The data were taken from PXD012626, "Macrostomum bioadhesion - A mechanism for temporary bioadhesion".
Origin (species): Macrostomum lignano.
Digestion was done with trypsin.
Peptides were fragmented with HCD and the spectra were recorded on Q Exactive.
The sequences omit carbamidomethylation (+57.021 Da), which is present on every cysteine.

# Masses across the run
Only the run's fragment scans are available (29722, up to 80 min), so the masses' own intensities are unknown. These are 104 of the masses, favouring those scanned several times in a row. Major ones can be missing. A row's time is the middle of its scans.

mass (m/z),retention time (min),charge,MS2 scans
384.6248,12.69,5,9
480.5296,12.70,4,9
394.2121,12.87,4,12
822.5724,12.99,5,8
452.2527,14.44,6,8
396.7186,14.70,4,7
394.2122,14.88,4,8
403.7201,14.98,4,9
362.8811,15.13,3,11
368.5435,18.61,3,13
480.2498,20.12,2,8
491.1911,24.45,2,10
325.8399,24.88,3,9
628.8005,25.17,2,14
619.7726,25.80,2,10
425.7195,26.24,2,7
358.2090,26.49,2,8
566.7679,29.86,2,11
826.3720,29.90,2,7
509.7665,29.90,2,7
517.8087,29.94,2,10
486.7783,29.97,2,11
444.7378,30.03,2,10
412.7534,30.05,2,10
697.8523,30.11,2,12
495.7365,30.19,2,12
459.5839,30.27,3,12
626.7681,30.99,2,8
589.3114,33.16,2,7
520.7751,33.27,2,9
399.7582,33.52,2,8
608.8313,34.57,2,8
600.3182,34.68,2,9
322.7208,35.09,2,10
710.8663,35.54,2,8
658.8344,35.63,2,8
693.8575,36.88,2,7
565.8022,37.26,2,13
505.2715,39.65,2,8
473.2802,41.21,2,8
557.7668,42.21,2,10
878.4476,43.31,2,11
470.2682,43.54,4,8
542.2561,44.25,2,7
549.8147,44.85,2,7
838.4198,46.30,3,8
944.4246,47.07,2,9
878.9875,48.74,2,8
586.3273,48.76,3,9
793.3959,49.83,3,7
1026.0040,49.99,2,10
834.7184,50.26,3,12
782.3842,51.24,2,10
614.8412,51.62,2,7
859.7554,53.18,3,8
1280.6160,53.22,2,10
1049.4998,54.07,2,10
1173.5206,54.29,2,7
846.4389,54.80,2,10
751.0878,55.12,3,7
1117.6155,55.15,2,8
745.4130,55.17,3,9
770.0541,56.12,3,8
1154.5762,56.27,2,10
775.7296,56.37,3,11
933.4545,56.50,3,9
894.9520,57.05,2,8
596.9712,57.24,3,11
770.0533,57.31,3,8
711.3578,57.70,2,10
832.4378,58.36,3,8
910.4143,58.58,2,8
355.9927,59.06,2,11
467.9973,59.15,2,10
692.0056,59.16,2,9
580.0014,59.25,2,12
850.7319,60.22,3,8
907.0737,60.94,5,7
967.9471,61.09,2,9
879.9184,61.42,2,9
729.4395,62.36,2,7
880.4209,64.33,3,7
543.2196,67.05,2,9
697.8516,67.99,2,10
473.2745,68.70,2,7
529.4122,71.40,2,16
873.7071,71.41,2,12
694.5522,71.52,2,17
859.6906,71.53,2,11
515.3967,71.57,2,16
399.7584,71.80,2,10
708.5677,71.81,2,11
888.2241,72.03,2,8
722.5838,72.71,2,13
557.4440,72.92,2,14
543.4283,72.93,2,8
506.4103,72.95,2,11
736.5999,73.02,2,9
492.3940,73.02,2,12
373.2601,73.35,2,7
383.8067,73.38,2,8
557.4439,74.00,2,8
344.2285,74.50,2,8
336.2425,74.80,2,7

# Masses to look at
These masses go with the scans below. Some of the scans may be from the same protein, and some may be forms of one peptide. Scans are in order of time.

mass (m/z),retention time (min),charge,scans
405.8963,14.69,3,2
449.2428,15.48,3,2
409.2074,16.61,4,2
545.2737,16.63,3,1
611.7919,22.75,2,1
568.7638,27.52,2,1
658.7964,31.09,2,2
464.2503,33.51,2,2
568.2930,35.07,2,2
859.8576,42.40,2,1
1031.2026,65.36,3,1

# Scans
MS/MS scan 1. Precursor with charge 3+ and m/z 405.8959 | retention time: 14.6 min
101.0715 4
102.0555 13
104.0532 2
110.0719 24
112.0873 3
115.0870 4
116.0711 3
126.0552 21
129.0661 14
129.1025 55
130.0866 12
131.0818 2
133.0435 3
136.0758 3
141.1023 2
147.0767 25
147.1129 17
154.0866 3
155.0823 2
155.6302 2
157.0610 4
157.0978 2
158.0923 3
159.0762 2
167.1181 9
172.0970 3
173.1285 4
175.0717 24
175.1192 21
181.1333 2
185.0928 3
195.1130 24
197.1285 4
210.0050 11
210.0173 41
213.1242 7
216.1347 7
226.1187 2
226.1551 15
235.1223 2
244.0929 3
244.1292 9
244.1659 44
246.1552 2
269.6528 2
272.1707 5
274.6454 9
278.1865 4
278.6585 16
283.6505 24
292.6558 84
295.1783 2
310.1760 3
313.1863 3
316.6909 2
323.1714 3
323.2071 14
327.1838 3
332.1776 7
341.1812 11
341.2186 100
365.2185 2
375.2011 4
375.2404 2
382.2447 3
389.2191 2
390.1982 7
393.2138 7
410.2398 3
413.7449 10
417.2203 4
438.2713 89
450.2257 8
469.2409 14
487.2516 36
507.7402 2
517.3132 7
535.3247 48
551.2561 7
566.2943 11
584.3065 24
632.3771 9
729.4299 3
Match: SSSKPPPPPPPK
Posterior probability: 99%
From: AAA+ ATPase domain-containing protein (BOX15_Mlig007091g1, A0A267GIM9)
Explained peaks:
m/z 129.1025: y_1-H2O
m/z 130.0866: y_1-NH3
m/z 147.0767: a_2
m/z 147.1129: y_1
m/z 157.0610: b_2-H2O
m/z 167.1181: int. PP-CO
m/z 175.0717: b_2
m/z 195.1130: int. PP
m/z 216.1347: int. SK
m/z 226.1551: y_2-H2O
m/z 235.1223: b_5-H2O²⁺
m/z 244.0929: b_3-H2O
m/z 244.1292: b_5²⁺
m/z 244.1659: y_2
m/z 283.6505: b_6-H2O²⁺
m/z 292.6558: b_6²⁺
m/z 295.1783: int. SKP-H2O
m/z 313.1863: int. SKP
m/z 316.6909: y_6²⁺
m/z 323.2071: y_3-H2O
m/z 332.1776: b_7-H2O²⁺
m/z 341.1812: b_7²⁺
m/z 341.2186: y_3
m/z 365.2185: y_7²⁺
m/z 389.2191: int. PPPP
m/z 390.1982: b_4
m/z 410.2398: int. SKPP
m/z 413.7449: y_8²⁺
m/z 438.2713: y_4
m/z 469.2409: b_5-H2O
m/z 487.2516: b_5
m/z 535.3247: y_5
m/z 566.2943: b_6-H2O
m/z 584.3065: b_6
m/z 632.3771: y_6
m/z 729.4299: y_7

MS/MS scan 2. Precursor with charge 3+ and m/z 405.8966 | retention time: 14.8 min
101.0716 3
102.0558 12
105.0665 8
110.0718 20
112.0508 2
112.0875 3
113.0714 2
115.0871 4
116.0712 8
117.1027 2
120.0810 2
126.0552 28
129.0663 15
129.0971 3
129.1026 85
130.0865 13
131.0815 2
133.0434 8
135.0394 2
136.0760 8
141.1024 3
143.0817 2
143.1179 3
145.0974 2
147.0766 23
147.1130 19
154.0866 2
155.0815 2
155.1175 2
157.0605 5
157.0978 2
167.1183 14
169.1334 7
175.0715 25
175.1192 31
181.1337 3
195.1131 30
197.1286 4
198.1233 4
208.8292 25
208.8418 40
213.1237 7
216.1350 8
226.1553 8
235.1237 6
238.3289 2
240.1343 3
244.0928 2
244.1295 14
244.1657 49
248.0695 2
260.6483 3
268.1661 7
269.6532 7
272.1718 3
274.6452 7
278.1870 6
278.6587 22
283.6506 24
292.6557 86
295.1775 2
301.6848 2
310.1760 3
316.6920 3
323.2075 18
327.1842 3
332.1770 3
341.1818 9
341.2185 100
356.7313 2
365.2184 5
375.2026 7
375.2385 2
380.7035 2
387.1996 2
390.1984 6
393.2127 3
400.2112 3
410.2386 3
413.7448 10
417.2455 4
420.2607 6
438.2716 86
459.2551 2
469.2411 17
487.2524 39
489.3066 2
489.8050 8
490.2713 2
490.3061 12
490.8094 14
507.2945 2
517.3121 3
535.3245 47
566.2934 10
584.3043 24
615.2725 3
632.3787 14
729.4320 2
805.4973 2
Same precursor as scan 1 and at about the same time. Recurring here: that scan's y_3, y_4, y_5, y_6, y_6²⁺, y_7, y_7²⁺ and y_8²⁺.
Match: SSSKPPPPPPPK
Posterior probability: 99%
From: AAA+ ATPase domain-containing protein (BOX15_Mlig007091g1, A0A267GIM9)
Explained peaks:
m/z 129.1026: y_1-H2O
m/z 130.0865: y_1-NH3
m/z 147.0766: a_2
m/z 147.1130: y_1
m/z 157.0605: b_2-H2O
m/z 167.1183: int. PP-CO
m/z 175.0715: b_2
m/z 195.1131: int. PP
m/z 198.1233: int. SK-H2O
m/z 216.1350: int. SK
m/z 226.1553: y_2-H2O
m/z 235.1237: b_5-H2O²⁺
m/z 244.0928: b_3-H2O
m/z 244.1295: b_5²⁺
m/z 244.1657: y_2
m/z 268.1661: y_5²⁺
m/z 283.6506: b_6-H2O²⁺
m/z 292.6557: b_6²⁺
m/z 316.6920: y_6²⁺
m/z 323.2075: y_3-H2O
m/z 332.1770: b_7-H2O²⁺
m/z 341.1818: b_7²⁺
m/z 341.2185: y_3
m/z 365.2184: y_7²⁺
m/z 380.7035: b_8-H2O²⁺
m/z 390.1984: b_4
m/z 410.2386: int. SKPP
m/z 413.7448: y_8²⁺
m/z 420.2607: y_4-H2O
m/z 438.2716: y_4
m/z 459.2551: a_5
m/z 469.2411: b_5-H2O
m/z 487.2524: b_5
m/z 535.3245: y_5
m/z 566.2934: b_6-H2O
m/z 584.3043: b_6
m/z 632.3787: y_6
m/z 729.4320: y_7

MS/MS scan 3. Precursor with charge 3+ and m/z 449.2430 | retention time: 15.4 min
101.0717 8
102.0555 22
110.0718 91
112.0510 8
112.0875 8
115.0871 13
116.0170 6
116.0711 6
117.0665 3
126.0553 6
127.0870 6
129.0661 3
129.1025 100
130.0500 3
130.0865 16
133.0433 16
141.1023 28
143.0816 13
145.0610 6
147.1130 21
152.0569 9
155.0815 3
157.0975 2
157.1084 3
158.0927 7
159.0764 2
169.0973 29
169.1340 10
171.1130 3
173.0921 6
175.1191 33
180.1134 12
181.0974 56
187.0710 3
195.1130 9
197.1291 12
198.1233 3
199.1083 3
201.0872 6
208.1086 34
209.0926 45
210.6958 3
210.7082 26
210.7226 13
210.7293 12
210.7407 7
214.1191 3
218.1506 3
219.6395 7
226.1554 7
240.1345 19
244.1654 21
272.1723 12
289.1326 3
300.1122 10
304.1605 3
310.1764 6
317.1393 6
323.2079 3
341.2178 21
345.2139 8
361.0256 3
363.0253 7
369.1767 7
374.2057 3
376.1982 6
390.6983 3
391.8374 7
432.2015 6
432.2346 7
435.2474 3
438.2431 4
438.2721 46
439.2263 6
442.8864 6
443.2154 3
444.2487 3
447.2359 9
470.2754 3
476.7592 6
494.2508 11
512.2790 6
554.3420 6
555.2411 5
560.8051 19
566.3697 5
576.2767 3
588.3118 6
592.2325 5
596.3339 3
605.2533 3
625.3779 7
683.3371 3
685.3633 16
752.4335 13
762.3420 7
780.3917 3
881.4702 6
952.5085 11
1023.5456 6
Match: QPPAAEGEKPPPK
Posterior probability: 99%
From: AAA+ ATPase domain-containing protein (BOX15_Mlig007091g1, A0A267GIM9)
Explained peaks:
m/z 101.0717: a_1
m/z 102.0555: immonium E
m/z 129.1025: y_1-H2O
m/z 130.0865: y_1-NH3
m/z 147.1130: y_1
m/z 171.1130: y_3²⁺
m/z 198.1233: a_2
m/z 208.1086: b_2-H2O
m/z 209.0926: b_2-NH3
m/z 219.6395: y_4²⁺
m/z 226.1554: y_2-H2O
m/z 240.1345: int. PAA
m/z 244.1654: y_2
m/z 323.2079: y_3-H2O
m/z 341.2178: y_3
m/z 369.1767: int. PAAE
m/z 374.2057: y_11³⁺
m/z 376.1982: b_4-H2O
m/z 432.2346: y_8-H2O²⁺
m/z 438.2721: y_4
m/z 447.2359: b_5-H2O
m/z 476.7592: y_9²⁺
m/z 494.2508: b_10-H2O²⁺
m/z 512.2790: y_10²⁺
m/z 555.2411: int. PAAEGE
m/z 560.8051: y_11²⁺
m/z 566.3697: y_5
m/z 576.2767: b_6-H2O
m/z 752.4335: y_7
m/z 762.3420: b_8-H2O
m/z 881.4702: y_8
m/z 952.5085: y_9
m/z 1023.5456: y_10

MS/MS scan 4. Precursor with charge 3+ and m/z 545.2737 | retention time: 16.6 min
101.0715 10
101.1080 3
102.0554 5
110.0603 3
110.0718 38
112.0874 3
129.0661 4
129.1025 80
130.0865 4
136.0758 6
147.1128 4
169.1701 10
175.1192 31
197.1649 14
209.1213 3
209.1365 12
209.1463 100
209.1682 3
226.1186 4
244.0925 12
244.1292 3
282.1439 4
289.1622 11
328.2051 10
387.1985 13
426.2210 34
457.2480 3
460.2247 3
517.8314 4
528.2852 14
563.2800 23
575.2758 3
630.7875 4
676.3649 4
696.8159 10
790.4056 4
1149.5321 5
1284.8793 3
Match: KLDQETENLHHNR
Posterior probability: 99%
From: HTH cro/C1-type domain-containing protein (BOX15_Mlig022528g5, A0A267FNW3)
Explained peaks:
m/z 101.0715: immonium Q
m/z 101.1080: a_1
m/z 102.0554: immonium E
m/z 110.0718: immonium H
m/z 112.0874: immonium R-NH3
m/z 175.1192: y_1
m/z 282.1439: y_4²⁺
m/z 289.1622: y_2
m/z 387.1985: y_6-NH3²⁺
m/z 426.2210: y_3
m/z 460.2247: y_7²⁺
m/z 563.2800: y_4
m/z 575.2758: y_9²⁺
m/z 630.7875: y_10-NH3²⁺
m/z 676.3649: y_5
m/z 696.8159: y_11²⁺
m/z 790.4056: y_6
m/z 1149.5321: y_9

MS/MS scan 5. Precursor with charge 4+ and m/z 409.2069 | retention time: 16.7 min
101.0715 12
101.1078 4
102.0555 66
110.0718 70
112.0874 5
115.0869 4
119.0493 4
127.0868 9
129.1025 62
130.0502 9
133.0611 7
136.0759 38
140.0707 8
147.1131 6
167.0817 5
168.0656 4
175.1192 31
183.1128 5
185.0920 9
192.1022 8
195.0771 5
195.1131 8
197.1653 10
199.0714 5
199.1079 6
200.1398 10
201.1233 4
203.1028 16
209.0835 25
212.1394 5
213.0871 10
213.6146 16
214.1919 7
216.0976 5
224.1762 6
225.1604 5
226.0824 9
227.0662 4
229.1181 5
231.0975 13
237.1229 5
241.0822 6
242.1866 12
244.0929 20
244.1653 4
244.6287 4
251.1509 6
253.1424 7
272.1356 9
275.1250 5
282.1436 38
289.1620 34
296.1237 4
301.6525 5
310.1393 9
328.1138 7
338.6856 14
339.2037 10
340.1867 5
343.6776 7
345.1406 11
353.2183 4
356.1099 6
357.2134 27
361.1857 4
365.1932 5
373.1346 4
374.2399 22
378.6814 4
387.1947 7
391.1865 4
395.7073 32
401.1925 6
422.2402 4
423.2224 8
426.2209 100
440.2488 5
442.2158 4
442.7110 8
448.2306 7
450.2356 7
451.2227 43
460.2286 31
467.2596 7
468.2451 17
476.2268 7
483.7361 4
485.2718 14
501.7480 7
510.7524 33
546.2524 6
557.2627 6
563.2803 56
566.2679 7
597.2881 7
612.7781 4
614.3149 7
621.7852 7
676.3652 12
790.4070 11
The same neutral mass as scan 4, in a different charge state and at about the same time. Shared peaks include that scan's y_1, y_2, y_3, y_4, y_4²⁺, y_5, y_6 and y_7²⁺.
Match: KLDQETENLHHNR
Posterior probability: 99%
From: HTH cro/C1-type domain-containing protein (BOX15_Mlig022528g5, A0A267FNW3)
Explained peaks:
m/z 101.0715: immonium Q
m/z 101.1078: a_1
m/z 102.0555: immonium E
m/z 110.0718: immonium H
m/z 112.0874: immonium R-NH3
m/z 175.1192: y_1
m/z 201.1233: int. LD-CO
m/z 203.1028: int. ET-CO
m/z 213.0871: int. ET-H2O
m/z 213.6146: y_3²⁺
m/z 214.1919: a_2
m/z 216.0976: int. DQ-CO
m/z 224.1762: b_2-H2O
m/z 225.1604: b_2-NH3
m/z 229.1181: int. LD
m/z 231.0975: int. ET
m/z 242.1866: b_2
m/z 244.0929: int. DQ
m/z 251.1509: int. LH
m/z 272.1356: y_2-NH3
m/z 275.1250: int. HH
m/z 282.1436: y_4²⁺
m/z 289.1620: y_2
m/z 338.6856: y_5²⁺
m/z 339.2037: b_3-H2O
m/z 340.1867: b_3-NH3
m/z 345.1406: int. TEN
m/z 357.2134: b_3
m/z 365.1932: int. NLH
m/z 373.1346: int. DQE
m/z 387.1947: y_6-NH3²⁺
m/z 395.7073: y_6²⁺
m/z 426.2209: y_3
m/z 451.2227: y_7-H2O²⁺
m/z 460.2286: y_7²⁺
m/z 467.2596: b_4-H2O
m/z 468.2451: b_4-NH3
m/z 485.2718: b_4
m/z 501.7480: y_8-H2O²⁺
m/z 510.7524: y_8²⁺
m/z 546.2524: y_4-NH3
m/z 563.2803: y_4
m/z 566.2679: y_9-H2O²⁺
m/z 597.2881: b_5-NH3
m/z 614.3149: b_5
m/z 676.3652: y_5
m/z 790.4070: y_6

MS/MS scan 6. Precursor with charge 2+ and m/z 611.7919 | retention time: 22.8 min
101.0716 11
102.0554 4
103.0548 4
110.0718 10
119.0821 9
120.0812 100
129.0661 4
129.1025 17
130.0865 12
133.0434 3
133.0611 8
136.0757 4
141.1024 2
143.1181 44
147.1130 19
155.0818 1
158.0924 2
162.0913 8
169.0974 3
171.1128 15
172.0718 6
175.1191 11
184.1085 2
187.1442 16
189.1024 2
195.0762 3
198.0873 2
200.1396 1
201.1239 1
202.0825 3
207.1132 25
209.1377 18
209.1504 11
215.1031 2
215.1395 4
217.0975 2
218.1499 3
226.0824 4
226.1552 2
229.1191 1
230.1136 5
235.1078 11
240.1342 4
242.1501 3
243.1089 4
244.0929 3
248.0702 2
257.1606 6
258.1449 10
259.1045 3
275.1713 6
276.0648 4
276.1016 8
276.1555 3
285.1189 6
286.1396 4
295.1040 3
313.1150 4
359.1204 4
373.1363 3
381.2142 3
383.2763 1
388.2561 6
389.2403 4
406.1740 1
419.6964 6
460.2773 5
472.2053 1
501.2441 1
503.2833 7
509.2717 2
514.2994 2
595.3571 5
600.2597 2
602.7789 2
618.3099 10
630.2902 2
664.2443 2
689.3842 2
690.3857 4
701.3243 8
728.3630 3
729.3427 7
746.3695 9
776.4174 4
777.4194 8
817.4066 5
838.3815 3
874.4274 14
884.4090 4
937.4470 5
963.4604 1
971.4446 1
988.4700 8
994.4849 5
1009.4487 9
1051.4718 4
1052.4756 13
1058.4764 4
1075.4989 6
Match: FSNGAQDDLQK
Posterior probability: 99%
From: AAA+ ATPase domain-containing protein (BOX15_Mlig007091g1, A0A267GIM9)
Explained peaks:
m/z 101.0716: immonium Q
m/z 120.0812: immonium F
m/z 129.1025: y_1-H2O
m/z 130.0865: y_1-NH3
m/z 147.1130: y_1
m/z 207.1132: a_2
m/z 217.0975: b_2-H2O
m/z 235.1078: b_2
m/z 243.1089: int. NGA
m/z 257.1606: y_2-H2O
m/z 258.1449: y_2-NH3
m/z 259.1045: int. SNG
m/z 275.1713: y_2
m/z 359.1204: int. QDD
m/z 388.2561: y_3
m/z 406.1740: b_4
m/z 472.2053: int. QDDL
m/z 503.2833: y_4
m/z 602.7789: prec-H2O²⁺
m/z 618.3099: y_5
m/z 728.3630: y_6-H2O
m/z 729.3427: y_6-NH3
m/z 746.3695: y_6
m/z 817.4066: y_7
m/z 874.4274: y_8
m/z 971.4446: y_9-NH3
m/z 988.4700: y_9
m/z 1058.4764: y_10-NH3
m/z 1075.4989: y_10

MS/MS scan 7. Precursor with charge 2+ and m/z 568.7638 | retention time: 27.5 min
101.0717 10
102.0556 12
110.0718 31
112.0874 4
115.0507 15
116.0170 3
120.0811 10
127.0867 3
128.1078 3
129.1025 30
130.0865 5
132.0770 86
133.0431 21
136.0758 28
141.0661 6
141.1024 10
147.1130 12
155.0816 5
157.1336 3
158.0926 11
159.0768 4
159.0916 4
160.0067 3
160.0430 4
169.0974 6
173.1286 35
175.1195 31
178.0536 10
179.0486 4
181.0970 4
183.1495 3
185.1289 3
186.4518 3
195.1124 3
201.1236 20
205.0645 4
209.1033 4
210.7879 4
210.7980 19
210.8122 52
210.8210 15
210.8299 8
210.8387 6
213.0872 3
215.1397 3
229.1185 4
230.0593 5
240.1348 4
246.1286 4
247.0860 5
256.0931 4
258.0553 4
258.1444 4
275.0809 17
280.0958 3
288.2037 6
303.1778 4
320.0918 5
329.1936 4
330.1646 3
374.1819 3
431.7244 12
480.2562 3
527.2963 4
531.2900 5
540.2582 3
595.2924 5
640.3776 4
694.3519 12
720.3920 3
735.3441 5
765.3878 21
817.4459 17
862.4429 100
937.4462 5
Match: NCPAYNELR
Posterior probability: 95%
From: Methyltransferase FkbM domain-containing protein (BOX15_Mlig013827g4, A0A267DI10)
Explained peaks:
m/z 102.0556: immonium E
m/z 112.0874: immonium R-NH3
m/z 133.0431: immonium C(cam)
m/z 136.0758: immonium Y
m/z 158.0926: y_1-NH3
m/z 175.1195: y_1
m/z 247.0860: a_2
m/z 258.0553: b_2-NH3
m/z 275.0809: b_2
m/z 288.2037: y_2
m/z 431.7244: y_7²⁺
m/z 531.2900: y_4
m/z 694.3519: y_5
m/z 765.3878: y_6
m/z 862.4429: y_7

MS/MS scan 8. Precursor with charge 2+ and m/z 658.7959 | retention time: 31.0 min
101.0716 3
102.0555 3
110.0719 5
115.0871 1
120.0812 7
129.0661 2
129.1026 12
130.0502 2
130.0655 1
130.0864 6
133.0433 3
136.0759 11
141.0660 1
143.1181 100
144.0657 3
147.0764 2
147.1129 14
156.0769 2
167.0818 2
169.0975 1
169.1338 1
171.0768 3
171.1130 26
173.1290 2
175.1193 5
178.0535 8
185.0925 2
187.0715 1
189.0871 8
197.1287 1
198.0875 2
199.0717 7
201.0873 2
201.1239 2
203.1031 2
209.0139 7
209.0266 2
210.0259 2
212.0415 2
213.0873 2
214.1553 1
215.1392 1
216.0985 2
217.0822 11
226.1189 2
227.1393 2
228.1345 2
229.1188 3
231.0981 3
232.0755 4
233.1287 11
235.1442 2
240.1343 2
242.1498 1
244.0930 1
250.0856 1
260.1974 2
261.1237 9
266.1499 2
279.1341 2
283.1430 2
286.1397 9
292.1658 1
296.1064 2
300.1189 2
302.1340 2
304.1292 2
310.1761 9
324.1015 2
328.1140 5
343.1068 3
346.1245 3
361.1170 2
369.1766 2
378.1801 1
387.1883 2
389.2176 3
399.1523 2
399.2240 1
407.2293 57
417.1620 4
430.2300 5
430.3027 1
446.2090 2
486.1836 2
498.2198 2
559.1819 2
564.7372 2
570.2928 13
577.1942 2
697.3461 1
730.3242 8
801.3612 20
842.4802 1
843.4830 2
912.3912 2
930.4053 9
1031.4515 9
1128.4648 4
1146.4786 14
Match: GIDTEACYPYK
Posterior probability: 99%
From: Cathepsin L1-like (A0A1I8GVB7)
Explained peaks:
m/z 102.0555: immonium E
m/z 129.1026: y_1-H2O
m/z 130.0864: y_1-NH3
m/z 133.0433: immonium C(cam)
m/z 136.0759: immonium Y
m/z 143.1181: a_2
m/z 147.1129: y_1
m/z 171.1130: b_2
m/z 189.0871: int. DT-CO
m/z 199.0717: int. DT-H2O
m/z 201.0873: int. EA
m/z 201.1239: int. ID-CO
m/z 203.1031: int. TE-CO
m/z 213.0873: int. TE-H2O
m/z 217.0822: int. DT
m/z 229.1188: int. ID
m/z 231.0981: int. TE
m/z 232.0755: int. AC
m/z 233.1287: int. YP-CO
m/z 261.1237: int. YP
m/z 286.1397: b_3
m/z 292.1658: y_2-H2O
m/z 296.1064: int. CY-CO
m/z 302.1340: int. TEA
m/z 310.1761: y_2
m/z 324.1015: int. CY
m/z 328.1140: int. DTE-H2O
m/z 343.1068: int. EAC-H2O
m/z 346.1245: int. DTE
m/z 361.1170: int. EAC
m/z 369.1766: b_4-H2O
m/z 387.1883: b_4
m/z 389.2176: y_3-H2O
m/z 407.2293: y_3
m/z 417.1620: int. DTEA
m/z 498.2198: b_5-H2O
m/z 564.7372: y_9-H2O²⁺
m/z 570.2928: y_4
m/z 730.3242: y_5
m/z 801.3612: y_6
m/z 912.3912: y_7-H2O
m/z 930.4053: y_7
m/z 1031.4515: y_8
m/z 1128.4648: y_9-H2O
m/z 1146.4786: y_9

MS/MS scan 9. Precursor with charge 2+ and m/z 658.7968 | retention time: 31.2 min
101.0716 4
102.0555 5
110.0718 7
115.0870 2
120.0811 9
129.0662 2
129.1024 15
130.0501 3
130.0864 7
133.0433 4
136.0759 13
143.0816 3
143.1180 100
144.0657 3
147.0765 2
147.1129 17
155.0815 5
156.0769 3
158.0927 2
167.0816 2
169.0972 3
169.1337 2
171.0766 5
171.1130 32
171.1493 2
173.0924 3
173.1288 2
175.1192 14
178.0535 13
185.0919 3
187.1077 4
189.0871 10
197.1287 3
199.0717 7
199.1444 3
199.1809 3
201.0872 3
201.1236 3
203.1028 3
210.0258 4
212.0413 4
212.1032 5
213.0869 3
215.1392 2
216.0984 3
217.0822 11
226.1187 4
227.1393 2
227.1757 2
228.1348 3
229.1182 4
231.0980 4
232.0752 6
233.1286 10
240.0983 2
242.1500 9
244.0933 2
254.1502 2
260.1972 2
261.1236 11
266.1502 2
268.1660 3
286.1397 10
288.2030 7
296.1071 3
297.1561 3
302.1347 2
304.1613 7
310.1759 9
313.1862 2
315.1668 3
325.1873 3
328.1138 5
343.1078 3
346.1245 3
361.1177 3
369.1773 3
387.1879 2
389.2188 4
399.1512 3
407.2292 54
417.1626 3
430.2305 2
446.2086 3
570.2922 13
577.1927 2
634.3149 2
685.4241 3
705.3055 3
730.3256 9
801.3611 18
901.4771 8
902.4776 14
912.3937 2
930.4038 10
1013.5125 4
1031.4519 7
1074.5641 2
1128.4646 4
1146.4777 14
Same precursor as scan 8 and at about the same time. Recurring here: scan 8's y_2, y_3, y_4, y_5, y_6, y_7, y_8 and y_9.
Match: GIDTEACYPYK
Posterior probability: 99%
From: Cathepsin L1-like (A0A1I8GVB7)
Explained peaks:
m/z 102.0555: immonium E
m/z 129.1024: y_1-H2O
m/z 130.0864: y_1-NH3
m/z 133.0433: immonium C(cam)
m/z 136.0759: immonium Y
m/z 143.1180: a_2
m/z 147.1129: y_1
m/z 171.1130: b_2
m/z 173.0924: int. EA-CO
m/z 189.0871: int. DT-CO
m/z 199.0717: int. DT-H2O
m/z 201.0872: int. EA
m/z 201.1236: int. ID-CO
m/z 203.1028: int. TE-CO
m/z 213.0869: int. TE-H2O
m/z 217.0822: int. DT
m/z 229.1182: int. ID
m/z 231.0980: int. TE
m/z 232.0752: int. AC
m/z 233.1286: int. YP-CO
m/z 261.1236: int. YP
m/z 286.1397: b_3
m/z 302.1347: int. TEA
m/z 310.1759: y_2
m/z 328.1138: int. DTE-H2O
m/z 343.1078: int. EAC-H2O
m/z 346.1245: int. DTE
m/z 361.1177: int. EAC
m/z 369.1773: b_4-H2O
m/z 387.1879: b_4
m/z 389.2188: y_3-H2O
m/z 407.2292: y_3
m/z 417.1626: int. DTEA
m/z 570.2922: y_4
m/z 730.3256: y_5
m/z 801.3611: y_6
m/z 912.3937: y_7-H2O
m/z 930.4038: y_7
m/z 1031.4519: y_8
m/z 1128.4646: y_9-H2O
m/z 1146.4777: y_9

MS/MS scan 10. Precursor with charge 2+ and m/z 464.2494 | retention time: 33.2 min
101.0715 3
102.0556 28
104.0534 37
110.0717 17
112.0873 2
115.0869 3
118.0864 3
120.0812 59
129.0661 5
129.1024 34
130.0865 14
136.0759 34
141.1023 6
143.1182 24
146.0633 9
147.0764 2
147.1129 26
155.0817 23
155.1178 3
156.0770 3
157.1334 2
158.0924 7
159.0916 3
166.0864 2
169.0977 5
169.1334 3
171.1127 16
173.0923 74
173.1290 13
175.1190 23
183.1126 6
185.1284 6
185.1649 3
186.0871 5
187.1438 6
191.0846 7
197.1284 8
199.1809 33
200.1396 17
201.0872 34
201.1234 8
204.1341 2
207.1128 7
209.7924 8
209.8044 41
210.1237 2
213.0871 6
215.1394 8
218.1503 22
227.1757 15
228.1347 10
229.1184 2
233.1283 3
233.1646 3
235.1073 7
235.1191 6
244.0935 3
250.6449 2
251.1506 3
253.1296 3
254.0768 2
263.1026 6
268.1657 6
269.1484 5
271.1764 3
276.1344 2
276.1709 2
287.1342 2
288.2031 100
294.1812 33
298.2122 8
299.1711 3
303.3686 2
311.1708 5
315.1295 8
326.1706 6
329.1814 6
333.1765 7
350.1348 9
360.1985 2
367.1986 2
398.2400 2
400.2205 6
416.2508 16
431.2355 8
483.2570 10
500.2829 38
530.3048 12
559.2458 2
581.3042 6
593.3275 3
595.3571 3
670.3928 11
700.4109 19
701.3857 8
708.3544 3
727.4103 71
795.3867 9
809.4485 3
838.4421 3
Match: AEGGLPDLR
Posterior probability: 99%
From: C2H2-type domain-containing protein (A0A1I8FXI2)
Explained peaks:
m/z 102.0556: immonium E
m/z 112.0873: immonium R-NH3
m/z 158.0924: y_1-NH3
m/z 173.0923: a_2
m/z 175.1190: y_1
m/z 201.0872: b_2
m/z 228.1347: int. GGL
m/z 244.0935: int. EGG
m/z 250.6449: y_4²⁺
m/z 268.1657: int. GLP
m/z 271.1764: y_2-NH3
m/z 287.1342: a_4
m/z 288.2031: y_2
m/z 315.1295: b_4
m/z 326.1706: int. LPD
m/z 483.2570: y_4-NH3
m/z 500.2829: y_4
m/z 595.3571: y_5-H2O
m/z 670.3928: y_6
m/z 727.4103: y_7
m/z 838.4421: y_8-H2O

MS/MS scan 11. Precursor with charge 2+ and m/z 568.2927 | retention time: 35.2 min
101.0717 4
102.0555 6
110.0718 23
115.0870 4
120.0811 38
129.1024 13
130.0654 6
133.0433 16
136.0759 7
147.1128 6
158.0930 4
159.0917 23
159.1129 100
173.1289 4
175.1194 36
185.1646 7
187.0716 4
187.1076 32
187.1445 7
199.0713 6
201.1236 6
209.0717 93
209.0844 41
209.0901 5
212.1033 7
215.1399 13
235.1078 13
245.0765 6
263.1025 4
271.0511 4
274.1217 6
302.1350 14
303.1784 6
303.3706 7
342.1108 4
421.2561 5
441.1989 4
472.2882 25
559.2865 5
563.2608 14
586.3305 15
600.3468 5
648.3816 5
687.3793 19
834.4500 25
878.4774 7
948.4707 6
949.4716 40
Match: SVDFTNPSLR
Posterior probability: 99%
From: Methyltransferase FkbM domain-containing protein (BOX15_Mlig013827g4, A0A267DI10)
Explained peaks:
m/z 120.0811: immonium F
m/z 158.0930: y_1-NH3
m/z 159.1129: a_2
m/z 173.1289: int. SL-CO
m/z 175.1194: y_1
m/z 187.1076: b_2
m/z 201.1236: int. SL
m/z 212.1033: int. NP
m/z 235.1078: int. DF-CO
m/z 263.1025: int. DF
m/z 302.1350: b_3
m/z 472.2882: y_4
m/z 559.2865: prec-H2O²⁺
m/z 586.3305: y_5
m/z 687.3793: y_6
m/z 834.4500: y_7
m/z 949.4716: y_8

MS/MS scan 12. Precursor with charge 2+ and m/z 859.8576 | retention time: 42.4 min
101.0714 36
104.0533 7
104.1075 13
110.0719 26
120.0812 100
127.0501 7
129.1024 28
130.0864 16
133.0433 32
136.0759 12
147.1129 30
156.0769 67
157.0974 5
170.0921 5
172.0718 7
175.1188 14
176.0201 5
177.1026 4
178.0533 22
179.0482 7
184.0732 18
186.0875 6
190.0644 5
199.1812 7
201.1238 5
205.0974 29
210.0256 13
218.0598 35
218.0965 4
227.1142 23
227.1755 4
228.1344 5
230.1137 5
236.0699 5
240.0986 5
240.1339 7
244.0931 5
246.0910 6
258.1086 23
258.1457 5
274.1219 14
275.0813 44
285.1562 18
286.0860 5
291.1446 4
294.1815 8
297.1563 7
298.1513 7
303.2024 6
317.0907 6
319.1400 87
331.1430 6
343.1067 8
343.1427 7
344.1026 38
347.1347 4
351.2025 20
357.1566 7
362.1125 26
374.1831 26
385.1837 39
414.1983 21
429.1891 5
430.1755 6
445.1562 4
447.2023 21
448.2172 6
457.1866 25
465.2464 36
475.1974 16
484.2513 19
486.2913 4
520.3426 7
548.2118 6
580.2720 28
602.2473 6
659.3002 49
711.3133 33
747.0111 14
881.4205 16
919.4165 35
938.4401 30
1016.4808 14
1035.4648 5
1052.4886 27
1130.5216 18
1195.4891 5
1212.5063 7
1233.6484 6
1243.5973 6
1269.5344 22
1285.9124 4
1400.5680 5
Match: FGNMGCNGGLMDNGFK
Posterior probability: 99%
From: Cathepsin L1-like (A0A1I8GVB7)
Explained peaks:
m/z 104.0533: immonium M
m/z 120.0812: immonium F
m/z 129.1024: y_1-H2O
m/z 130.0864: y_1-NH3
m/z 133.0433: immonium C(cam)
m/z 147.1129: y_1
m/z 177.1026: a_2
m/z 205.0974: b_2
m/z 228.1344: int. GGL
m/z 291.1446: a_3
m/z 294.1815: y_2
m/z 319.1400: b_3
m/z 351.2025: y_3
m/z 448.2172: y_4-NH3
m/z 465.2464: y_4
m/z 580.2720: y_5
m/z 711.3133: y_6
m/z 881.4205: y_8
m/z 938.4401: y_9
m/z 1035.4648: y_10-NH3
m/z 1052.4886: y_10
m/z 1195.4891: y_11-NH3
m/z 1212.5063: y_11
m/z 1269.5344: y_12
m/z 1400.5680: y_13

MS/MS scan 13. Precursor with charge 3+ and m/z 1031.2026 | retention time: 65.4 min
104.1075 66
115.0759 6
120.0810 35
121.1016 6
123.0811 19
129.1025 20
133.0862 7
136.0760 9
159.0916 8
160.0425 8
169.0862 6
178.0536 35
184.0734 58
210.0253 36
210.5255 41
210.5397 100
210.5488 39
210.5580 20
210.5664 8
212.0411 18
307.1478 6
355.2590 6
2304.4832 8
Match: unassigned

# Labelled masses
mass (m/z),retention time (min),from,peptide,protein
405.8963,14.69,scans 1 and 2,SSSKPPPPPPPK,AAA+ ATPase domain-containing protein (A0A267GIM9)
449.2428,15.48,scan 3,QPPAAEGEKPPPK,AAA+ ATPase domain-containing protein (A0A267GIM9)
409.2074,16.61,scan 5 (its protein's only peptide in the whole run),KLDQETENLHHNR,HTH cro/C1-type domain-containing protein (A0A267FNW3) (rests on one peptide)
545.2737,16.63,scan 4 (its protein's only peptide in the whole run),KLDQETENLHHNR,HTH cro/C1-type domain-containing protein (A0A267FNW3) (rests on one peptide)
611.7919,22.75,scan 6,FSNGAQDDLQK,AAA+ ATPase domain-containing protein (A0A267GIM9)
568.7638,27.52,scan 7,NCPAYNELR,Methyltransferase FkbM domain-containing protein (A0A267DI10)
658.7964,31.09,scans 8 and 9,GIDTEACYPYK,Cathepsin L1-like (A0A1I8GVB7)
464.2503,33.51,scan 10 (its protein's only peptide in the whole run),AEGGLPDLR,C2H2-type domain-containing protein (A0A1I8FXI2) (rests on one peptide)
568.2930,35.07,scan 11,SVDFTNPSLR,Methyltransferase FkbM domain-containing protein (A0A267DI10)
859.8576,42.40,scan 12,FGNMGCNGGLMDNGFK,Cathepsin L1-like (A0A1I8GVB7)
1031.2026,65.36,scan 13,unknown,-

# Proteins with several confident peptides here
- Scans 1, 2, 3 and 6: 3 peptides of AAA+ ATPase domain-containing protein (BOX15_Mlig007091g1, A0A267GIM9). These scans cover residues 66-78, 88-99 and 660-670 of its 824 residues.
- Scans 7 and 11: 2 peptides of Methyltransferase FkbM domain-containing protein (BOX15_Mlig013827g4, A0A267DI10). These scans cover residues 103-121 of its 430 residues.
- Scans 8, 9 and 12: 2 peptides of Cathepsin L1-like (A0A1I8GVB7). These scans cover residues 174-189 and 196-206 of its 331 residues.